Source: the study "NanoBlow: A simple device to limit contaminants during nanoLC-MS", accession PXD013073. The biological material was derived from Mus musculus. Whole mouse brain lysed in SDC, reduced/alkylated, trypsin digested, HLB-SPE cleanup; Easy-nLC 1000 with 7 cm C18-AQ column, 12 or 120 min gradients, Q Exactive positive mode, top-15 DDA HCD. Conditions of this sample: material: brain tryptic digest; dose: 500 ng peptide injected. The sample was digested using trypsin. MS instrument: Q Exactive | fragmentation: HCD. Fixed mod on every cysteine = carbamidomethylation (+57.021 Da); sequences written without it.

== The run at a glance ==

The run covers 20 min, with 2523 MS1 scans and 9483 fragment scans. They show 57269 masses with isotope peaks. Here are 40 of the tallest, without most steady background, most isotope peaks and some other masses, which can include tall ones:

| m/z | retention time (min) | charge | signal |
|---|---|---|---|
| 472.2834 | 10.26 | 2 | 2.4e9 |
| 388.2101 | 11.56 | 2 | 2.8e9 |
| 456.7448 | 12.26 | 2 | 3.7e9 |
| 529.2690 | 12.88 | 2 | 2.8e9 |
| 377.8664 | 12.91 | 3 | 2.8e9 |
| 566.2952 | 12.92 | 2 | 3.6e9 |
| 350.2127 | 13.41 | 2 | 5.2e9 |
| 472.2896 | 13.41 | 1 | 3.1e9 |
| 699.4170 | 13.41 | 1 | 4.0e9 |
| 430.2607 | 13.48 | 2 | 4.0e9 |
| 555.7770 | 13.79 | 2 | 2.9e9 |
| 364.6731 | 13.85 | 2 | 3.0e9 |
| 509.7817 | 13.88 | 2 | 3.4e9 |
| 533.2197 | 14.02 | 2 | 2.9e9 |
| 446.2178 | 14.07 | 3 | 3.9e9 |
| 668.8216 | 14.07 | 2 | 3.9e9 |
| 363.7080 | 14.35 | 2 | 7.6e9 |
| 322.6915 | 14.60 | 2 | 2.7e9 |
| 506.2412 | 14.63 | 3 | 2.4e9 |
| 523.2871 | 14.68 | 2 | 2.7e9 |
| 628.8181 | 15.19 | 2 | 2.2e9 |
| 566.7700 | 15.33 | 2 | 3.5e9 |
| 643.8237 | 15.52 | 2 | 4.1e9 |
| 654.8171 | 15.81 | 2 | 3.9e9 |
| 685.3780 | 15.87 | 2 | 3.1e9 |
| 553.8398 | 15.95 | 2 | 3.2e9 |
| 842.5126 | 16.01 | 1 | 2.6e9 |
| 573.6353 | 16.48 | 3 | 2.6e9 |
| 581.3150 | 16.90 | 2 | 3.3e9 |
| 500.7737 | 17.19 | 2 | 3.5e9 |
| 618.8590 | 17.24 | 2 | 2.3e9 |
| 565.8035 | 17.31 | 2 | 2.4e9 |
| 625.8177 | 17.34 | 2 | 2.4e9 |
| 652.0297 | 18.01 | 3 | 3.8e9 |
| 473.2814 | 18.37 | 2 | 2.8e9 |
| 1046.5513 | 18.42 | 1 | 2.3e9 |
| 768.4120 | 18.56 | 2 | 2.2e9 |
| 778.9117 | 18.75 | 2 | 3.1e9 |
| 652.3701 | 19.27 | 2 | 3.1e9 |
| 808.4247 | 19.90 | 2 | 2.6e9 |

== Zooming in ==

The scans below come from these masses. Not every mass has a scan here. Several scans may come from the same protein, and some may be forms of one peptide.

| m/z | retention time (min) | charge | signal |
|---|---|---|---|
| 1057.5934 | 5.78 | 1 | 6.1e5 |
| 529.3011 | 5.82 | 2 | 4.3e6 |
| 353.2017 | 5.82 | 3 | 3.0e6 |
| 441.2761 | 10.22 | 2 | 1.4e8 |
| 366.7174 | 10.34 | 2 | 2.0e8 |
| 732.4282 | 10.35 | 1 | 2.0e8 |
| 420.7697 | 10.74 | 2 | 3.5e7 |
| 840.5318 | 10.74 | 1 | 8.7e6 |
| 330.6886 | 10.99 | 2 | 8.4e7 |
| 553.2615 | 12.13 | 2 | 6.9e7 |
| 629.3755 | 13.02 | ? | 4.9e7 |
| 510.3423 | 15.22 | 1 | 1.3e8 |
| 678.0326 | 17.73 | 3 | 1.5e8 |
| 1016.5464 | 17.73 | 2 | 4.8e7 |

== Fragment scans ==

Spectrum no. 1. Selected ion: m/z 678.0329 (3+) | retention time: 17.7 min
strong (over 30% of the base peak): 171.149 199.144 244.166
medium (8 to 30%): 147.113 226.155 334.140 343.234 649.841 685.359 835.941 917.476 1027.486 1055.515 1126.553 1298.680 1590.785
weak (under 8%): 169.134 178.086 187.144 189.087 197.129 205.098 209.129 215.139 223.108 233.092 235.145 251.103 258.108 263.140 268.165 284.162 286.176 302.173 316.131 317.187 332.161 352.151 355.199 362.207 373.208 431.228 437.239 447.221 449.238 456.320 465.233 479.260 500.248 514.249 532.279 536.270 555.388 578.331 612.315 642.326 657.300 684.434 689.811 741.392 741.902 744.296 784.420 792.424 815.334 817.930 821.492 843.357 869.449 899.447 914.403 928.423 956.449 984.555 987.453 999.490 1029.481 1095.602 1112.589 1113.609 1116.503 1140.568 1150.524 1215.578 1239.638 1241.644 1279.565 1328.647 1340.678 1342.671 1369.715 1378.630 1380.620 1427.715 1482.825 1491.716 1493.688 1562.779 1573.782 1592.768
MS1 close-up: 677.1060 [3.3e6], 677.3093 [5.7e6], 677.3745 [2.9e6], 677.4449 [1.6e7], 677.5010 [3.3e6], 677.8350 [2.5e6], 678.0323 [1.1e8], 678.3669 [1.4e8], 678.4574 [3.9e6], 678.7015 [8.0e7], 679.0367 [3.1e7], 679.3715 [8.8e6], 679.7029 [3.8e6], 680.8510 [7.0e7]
Match: VVYSTLAGEQYHEVLVPK [0.99]
Source protein: Tenascin-R (Tnr, Q8BYI9)
Peak identities: 147.11 y1 | 244.17 y2 | 343.23 y3 | 456.32 y4 | 555.39 y5 | 684.43 y6 | 821.49 y7 | 984.56 y8 | 1241.64 y10 | 1298.68 y11 | 649.84 y11^2+ | 1369.72 y12 | 685.36 y12^2+ | 741.90 y13^2+ | 792.42 y14^2+ | 835.94 y15^2+ | 917.48 y16^2+ | 199.14 b2 | 362.21 b3 | 449.24 b4 | 226.16 y2-H2O | 431.23 b4-H2O | 532.28 b5-H2O | 171.15 a2 | 169.13 int. VP-CO | 187.14 int. TL-CO | 189.09 int. ST | 197.13 int. VP | 215.14 int. TL | 223.11 int. YS-CO | 233.09 int. YS-H2O | 235.15 int. VY-CO | 251.10 int. YS | 258.11 int. EQ | 263.14 int. VY | 268.17 int. TLA-H2O | 284.16 int. STL-H2O | 286.18 int. TLA | 302.17 int. STL | 334.14 int. YST-H2O | 352.15 int. YST | 373.21 int. STLA | 465.23 int. YSTL | 479.26 int. HEVL

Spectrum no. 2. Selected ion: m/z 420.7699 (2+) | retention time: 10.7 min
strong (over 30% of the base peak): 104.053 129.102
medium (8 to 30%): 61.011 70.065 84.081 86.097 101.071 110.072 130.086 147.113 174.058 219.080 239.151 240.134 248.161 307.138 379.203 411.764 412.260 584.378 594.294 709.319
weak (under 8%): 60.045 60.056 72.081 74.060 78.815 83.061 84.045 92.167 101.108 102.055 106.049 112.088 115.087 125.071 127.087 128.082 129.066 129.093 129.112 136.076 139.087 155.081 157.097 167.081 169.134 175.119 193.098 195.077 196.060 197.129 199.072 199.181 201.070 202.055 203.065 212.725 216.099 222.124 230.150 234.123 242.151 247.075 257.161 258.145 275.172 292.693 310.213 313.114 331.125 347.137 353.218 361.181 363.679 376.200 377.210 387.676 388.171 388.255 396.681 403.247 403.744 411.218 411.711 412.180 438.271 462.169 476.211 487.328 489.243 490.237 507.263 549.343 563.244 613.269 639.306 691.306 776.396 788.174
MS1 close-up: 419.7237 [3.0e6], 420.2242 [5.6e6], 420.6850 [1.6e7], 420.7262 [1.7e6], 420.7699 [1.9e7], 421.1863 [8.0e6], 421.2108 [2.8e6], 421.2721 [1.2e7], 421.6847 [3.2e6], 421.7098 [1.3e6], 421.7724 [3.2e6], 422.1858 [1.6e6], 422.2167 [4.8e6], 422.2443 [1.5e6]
Match: QKPVLQK [0.99]
Source protein: 2-oxoglutarate dehydrogenase complex component E1 (Ogdh, Q60597)
Peak identities: 147.11 y1 | 275.17 y2 | 388.26 y3 | 487.33 y4 | 584.38 y5 | 292.69 y5^2+ | 257.16 b2 | 129.10 y1-H2O | 130.09 y1-NH3 | 258.15 y2-NH3 | 239.15 b2-H2O | 240.13 b2-NH3 | 549.34 b5-NH3 | 101.07 a1 | 411.76 p-H2O^2+ | 412.26 p-NH3^2+ | 310.21 int. PVL | 438.27 int. PVLQ | 70.07 imm(P) | 72.08 imm(V) | 84.05 imm(Q-NH3) | 84.08 imm(K-NH3) | 86.10 imm(L/I) | 101.11 imm(K)
Likely also present: MDSQMTK (2+, m/z 420.68): 247.08 b2 | 248.16 y2 | 379.20 y3 | 462.17 b4 | 507.26 y4 | 594.29 y5 | 709.32 y6

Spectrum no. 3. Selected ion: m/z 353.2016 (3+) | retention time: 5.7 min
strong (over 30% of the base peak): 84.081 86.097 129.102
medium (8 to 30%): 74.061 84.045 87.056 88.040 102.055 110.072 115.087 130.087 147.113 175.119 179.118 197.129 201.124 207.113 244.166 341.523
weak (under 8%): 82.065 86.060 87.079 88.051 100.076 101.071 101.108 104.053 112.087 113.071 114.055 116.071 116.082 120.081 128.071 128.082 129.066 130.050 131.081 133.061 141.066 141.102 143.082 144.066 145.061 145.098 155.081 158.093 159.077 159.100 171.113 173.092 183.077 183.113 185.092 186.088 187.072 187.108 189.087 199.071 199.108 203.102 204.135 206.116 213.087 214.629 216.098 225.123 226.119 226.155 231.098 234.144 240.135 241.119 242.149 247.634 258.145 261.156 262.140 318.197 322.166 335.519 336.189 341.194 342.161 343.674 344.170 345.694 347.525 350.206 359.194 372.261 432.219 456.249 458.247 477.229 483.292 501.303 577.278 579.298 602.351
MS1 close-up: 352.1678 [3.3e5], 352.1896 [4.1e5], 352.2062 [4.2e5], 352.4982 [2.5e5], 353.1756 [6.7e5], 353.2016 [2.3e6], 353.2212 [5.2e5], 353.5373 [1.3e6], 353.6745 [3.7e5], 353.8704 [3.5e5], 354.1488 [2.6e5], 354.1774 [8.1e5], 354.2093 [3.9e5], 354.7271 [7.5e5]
Match: KETPTEKPK [0.99]
Source protein: Neurofilament heavy polypeptide (Nefh, P19246)
Peak identities: 147.11 y1 | 74.06 y1^2+ | 244.17 y2 | 372.26 y3 | 501.30 y4 | 602.35 y5 | 350.21 y6^2+ | 258.15 b2 | 359.19 b3 | 456.25 b4 | 343.67 b6^2+ | 129.10 y1-H2O | 130.09 y1-NH3 | 226.16 y2-H2O | 483.29 y4-H2O | 242.15 y4-H2O^2+ | 240.14 b2-H2O | 241.12 b2-NH3 | 101.11 a1 | 347.53 p-NH3^3+ | 84.05 imm(E-H2O) | 84.08 imm(K-NH3) | 102.06 imm(E)

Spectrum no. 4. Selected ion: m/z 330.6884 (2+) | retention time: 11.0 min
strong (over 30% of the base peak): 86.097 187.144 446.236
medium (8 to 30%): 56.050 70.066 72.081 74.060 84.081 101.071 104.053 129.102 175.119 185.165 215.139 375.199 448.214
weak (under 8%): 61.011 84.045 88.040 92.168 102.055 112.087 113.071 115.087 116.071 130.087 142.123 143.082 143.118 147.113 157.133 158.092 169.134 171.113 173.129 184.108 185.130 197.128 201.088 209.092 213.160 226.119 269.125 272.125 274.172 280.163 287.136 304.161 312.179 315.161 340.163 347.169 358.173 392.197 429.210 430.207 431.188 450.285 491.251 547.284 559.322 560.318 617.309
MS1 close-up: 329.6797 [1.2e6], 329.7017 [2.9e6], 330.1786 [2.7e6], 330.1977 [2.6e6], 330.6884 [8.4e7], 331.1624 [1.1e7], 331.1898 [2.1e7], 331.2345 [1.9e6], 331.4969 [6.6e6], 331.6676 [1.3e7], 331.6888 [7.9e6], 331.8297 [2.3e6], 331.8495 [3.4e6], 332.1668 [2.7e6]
Match: TLANGGK [0.75] or something else [0.25]
Peak identities: 147.11 y1 | 375.20 y4 | 446.24 y5 | 559.32 y6 | 280.16 y6^2+ | 215.14 b2 | 129.10 y1-H2O | 130.09 y1-NH3 | 358.17 y4-NH3 | 429.21 y5-NH3 | 197.13 b2-H2O | 74.06 a1 | 187.14 a2 | 157.13 int. LA-CO | 185.13 int. LA | 84.08 imm(K-NH3) | 86.10 imm(L/I)

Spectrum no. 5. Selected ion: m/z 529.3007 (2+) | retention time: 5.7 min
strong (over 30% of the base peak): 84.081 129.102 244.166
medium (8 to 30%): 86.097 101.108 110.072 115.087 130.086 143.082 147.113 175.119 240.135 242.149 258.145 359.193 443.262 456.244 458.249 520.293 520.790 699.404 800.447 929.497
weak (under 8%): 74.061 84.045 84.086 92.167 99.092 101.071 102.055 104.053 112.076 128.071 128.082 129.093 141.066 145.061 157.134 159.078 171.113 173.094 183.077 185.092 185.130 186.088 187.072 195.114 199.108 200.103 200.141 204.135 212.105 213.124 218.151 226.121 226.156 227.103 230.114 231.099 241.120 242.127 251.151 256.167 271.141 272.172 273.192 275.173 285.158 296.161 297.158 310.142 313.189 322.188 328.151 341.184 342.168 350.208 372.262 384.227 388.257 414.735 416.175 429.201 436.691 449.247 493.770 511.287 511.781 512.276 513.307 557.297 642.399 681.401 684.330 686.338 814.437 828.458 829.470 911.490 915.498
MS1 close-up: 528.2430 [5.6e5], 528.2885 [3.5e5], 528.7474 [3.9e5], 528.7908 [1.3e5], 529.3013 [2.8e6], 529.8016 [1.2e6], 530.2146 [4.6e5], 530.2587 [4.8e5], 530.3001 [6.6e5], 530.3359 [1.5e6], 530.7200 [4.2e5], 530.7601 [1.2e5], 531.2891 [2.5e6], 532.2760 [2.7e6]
The same neutral mass as scan 3, at another charge and at about the same time. The peaks in common include that scan's b2, b3, b4, y1, y2, y3 and y6^2+.
Match: KETPTEKPK [0.99]
Source protein: Neurofilament heavy polypeptide (Nefh, P19246)
Peak identities: 147.11 y1 | 244.17 y2 | 372.26 y3 | 251.15 y4^2+ | 699.40 y6 | 350.21 y6^2+ | 800.45 y7 | 929.50 y8 | 258.15 b2 | 359.19 b3 | 456.24 b4 | 557.30 b5 | 686.34 b6 | 814.44 b7 | 911.49 b8 | 129.10 y1-H2O | 130.09 y1-NH3 | 226.16 y2-H2O | 242.15 y4-H2O^2+ | 681.40 y6-H2O | 240.14 b2-H2O | 241.12 b2-NH3 | 341.18 b3-H2O | 342.17 b3-NH3 | 101.11 a1 | 520.29 p-H2O^2+ | 520.79 p-NH3^2+ | 310.14 int. ETP-H2O | 328.15 int. ETP | 429.20 int. ETPT | 74.06 imm(T) | 84.05 imm(E-H2O) | 84.08 imm(K-NH3) | 102.06 imm(E)

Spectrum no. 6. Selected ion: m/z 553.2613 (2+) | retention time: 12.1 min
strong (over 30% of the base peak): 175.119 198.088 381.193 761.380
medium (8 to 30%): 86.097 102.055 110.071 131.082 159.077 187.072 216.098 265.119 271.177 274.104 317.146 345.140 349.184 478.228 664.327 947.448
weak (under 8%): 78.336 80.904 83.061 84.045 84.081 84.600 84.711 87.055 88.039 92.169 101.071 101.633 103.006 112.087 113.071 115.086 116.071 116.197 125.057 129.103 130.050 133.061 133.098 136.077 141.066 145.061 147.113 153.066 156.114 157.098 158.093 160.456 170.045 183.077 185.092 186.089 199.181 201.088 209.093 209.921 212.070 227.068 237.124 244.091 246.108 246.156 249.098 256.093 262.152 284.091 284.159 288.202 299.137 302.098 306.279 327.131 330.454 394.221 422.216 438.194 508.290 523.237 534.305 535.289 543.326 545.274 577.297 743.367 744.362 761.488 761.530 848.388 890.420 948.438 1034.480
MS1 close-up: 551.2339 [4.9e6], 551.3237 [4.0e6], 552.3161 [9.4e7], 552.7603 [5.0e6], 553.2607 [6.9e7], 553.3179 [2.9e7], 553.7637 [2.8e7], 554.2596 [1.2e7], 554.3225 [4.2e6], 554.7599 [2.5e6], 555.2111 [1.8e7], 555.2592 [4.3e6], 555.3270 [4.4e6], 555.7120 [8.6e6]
Match: ASGEPSVESSR [0.99]
Source protein: Dihydropyrimidinase-related protein 2 (Dpysl2, A0AAQ4VMY7)
Peak identities: 175.12 y1 | 262.15 y2 | 349.18 y3 | 478.23 y4 | 577.30 y5 | 664.33 y6 | 761.38 y7 | 381.19 y7^2+ | 890.42 y8 | 947.45 y9 | 1034.48 y10 | 159.08 b2 | 216.10 b3 | 345.14 b4 | 158.09 y1-NH3 | 743.37 y7-H2O | 744.36 y7-NH3 | 141.07 b2-H2O | 198.09 b3-H2O | 327.13 b4-H2O | 131.08 a2 | 317.15 a4 | 145.06 int. SG | 157.10 int. PS-CO | 185.09 int. PS | 187.07 int. GE | 256.09 int. SGE-H2O | 274.10 int. SGE | 284.16 int. PSV | 84.05 imm(E-H2O) | 102.06 imm(E) | 112.09 imm(R-NH3)

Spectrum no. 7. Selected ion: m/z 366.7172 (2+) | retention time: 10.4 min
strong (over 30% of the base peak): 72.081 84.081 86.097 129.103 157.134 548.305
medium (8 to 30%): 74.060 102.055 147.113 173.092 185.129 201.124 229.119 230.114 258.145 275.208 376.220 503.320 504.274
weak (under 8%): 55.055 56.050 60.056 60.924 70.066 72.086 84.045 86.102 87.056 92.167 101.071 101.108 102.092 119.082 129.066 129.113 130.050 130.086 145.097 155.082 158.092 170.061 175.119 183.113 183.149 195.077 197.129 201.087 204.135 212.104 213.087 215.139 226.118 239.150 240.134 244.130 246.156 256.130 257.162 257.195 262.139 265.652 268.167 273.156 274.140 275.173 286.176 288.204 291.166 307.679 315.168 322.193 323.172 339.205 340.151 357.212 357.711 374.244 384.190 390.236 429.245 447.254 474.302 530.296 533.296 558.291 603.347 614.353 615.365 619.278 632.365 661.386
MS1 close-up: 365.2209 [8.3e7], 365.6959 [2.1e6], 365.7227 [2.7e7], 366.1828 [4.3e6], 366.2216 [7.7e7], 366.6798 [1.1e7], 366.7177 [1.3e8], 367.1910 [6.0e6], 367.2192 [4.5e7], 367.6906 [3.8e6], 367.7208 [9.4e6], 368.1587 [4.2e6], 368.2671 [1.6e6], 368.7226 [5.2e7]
Match: AITATQK [0.99]
Source protein: Glyceraldehyde-3-phosphate dehydrogenase (Gapdh, P16858)
Peak identities: 147.11 y1 | 275.17 y2 | 376.22 y3 | 447.25 y4 | 548.31 y5 | 661.39 y6 | 185.13 b2 | 286.18 b3 | 357.21 b4 | 129.10 y1-H2O | 130.09 y1-NH3 | 257.16 y2-H2O | 258.15 y2-NH3 | 429.25 y4-H2O | 530.30 y5-H2O | 265.65 y5-H2O^2+ | 322.19 y6-H2O^2+ | 268.17 b3-H2O | 339.21 b4-H2O | 157.13 a2 | 357.71 p-H2O^2+ | 145.10 int. TA-CO | 155.08 int. TA-H2O | 173.09 int. TA | 197.13 int. IT-H2O | 212.10 int. TQ-H2O | 215.14 int. IT | 230.11 int. TQ | 256.13 int. TAT-H2O | 274.14 int. TAT | 74.06 imm(T) | 84.05 imm(Q-NH3) | 84.08 imm(K-NH3) | 86.10 imm(L/I) | 101.07 imm(Q) | 101.11 imm(K)

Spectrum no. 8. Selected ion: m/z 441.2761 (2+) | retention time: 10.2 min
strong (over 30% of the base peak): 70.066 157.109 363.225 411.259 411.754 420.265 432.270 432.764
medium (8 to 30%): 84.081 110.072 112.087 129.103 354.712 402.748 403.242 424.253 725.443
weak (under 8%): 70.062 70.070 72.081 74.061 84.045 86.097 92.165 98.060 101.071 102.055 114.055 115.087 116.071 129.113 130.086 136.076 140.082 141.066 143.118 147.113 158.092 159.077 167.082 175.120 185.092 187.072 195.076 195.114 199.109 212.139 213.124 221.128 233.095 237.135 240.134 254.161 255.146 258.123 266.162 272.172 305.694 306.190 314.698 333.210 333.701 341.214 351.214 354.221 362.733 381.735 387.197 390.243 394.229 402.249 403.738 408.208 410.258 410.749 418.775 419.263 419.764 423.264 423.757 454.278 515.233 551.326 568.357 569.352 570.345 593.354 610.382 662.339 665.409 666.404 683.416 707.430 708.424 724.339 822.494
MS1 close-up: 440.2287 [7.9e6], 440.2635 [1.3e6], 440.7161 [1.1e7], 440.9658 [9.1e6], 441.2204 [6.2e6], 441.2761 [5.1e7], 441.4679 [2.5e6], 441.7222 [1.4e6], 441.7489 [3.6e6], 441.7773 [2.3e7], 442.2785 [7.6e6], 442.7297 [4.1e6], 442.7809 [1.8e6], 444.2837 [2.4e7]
Match: RPTVRPR [0.90]
Source protein: NADH dehydrogenase [ubiquinone] iron-sulfur protein 3, mitochondrial (Ndufs3, Q9DCT2)
Peak identities: 175.12 y1 | 272.17 y2 | 314.70 y5^2+ | 725.44 y6 | 363.23 y6^2+ | 254.16 b2 | 454.28 b4 | 610.38 b5 | 305.69 b5^2+ | 707.43 b6 | 354.22 b6^2+ | 157.11 y1-H2O | 158.09 y1-NH3 | 255.15 y2-NH3 | 354.71 y6-NH3^2+ | 237.14 b2-NH3 | 593.35 b5-NH3 | 129.11 a1 | 432.27 p-H2O^2+ | 432.76 p-NH3^2+ | 199.11 int. PT | 70.07 imm(P) | 72.08 imm(V) | 74.06 imm(T) | 112.09 imm(R-NH3)

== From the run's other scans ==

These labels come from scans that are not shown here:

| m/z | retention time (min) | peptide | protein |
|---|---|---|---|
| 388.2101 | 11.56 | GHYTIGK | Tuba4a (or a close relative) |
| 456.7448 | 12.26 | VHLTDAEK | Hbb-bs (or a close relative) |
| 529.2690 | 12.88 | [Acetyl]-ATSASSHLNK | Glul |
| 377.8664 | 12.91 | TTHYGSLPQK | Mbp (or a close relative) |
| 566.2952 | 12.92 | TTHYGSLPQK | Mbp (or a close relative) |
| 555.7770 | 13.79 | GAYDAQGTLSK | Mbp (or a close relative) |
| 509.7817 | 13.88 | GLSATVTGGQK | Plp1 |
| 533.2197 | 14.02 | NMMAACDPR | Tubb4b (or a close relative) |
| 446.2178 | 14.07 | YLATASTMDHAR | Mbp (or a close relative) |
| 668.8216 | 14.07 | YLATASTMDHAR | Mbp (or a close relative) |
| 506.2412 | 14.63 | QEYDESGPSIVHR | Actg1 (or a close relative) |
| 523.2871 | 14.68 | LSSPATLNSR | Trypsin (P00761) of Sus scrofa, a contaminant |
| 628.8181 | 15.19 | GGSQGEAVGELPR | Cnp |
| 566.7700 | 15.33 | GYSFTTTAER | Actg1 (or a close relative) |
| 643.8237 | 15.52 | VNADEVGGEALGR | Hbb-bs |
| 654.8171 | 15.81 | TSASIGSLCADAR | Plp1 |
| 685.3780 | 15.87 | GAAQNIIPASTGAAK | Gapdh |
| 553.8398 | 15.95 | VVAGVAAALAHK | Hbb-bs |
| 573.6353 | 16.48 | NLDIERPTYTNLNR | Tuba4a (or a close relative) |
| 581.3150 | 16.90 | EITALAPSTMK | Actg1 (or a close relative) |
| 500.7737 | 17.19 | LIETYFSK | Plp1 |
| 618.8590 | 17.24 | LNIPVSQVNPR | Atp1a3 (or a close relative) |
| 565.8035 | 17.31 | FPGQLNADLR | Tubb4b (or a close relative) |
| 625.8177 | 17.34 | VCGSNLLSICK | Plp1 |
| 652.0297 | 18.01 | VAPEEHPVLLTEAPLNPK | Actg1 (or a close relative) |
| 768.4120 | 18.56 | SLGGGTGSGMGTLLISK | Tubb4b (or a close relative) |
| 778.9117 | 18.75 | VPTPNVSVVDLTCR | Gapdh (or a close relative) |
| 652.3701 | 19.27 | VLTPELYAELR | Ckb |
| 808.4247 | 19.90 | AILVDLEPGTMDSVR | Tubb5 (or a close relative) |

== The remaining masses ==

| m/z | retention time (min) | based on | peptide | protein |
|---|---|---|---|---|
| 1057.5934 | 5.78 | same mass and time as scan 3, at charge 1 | KETPTEKPK | Nefh |
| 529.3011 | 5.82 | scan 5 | KETPTEKPK | Nefh |
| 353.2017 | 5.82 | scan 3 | KETPTEKPK | Nefh |
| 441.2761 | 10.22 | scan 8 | RPTVRPR | Ndufs3 |
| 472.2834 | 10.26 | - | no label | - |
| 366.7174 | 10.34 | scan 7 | AITATQK | Gapdh |
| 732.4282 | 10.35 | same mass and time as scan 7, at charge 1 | AITATQK | Gapdh |
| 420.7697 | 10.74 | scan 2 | QKPVLQK | Ogdh |
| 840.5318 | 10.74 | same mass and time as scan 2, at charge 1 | QKPVLQK | Ogdh |
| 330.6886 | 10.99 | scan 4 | TLANGGK (uncertain) | - |
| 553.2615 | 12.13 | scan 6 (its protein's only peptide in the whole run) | ASGEPSVESSR | Dpysl2 (rests on one peptide) |
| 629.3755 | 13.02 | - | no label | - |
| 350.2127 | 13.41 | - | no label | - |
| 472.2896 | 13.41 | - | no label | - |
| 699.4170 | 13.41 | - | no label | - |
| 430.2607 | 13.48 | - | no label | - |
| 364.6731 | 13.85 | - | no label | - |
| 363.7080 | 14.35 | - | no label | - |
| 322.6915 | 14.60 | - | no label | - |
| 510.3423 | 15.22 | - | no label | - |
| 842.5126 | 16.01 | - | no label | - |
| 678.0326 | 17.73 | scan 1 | VVYSTLAGEQYHEVLVPK | Tnr |
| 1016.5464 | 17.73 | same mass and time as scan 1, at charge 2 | VVYSTLAGEQYHEVLVPK | Tnr |
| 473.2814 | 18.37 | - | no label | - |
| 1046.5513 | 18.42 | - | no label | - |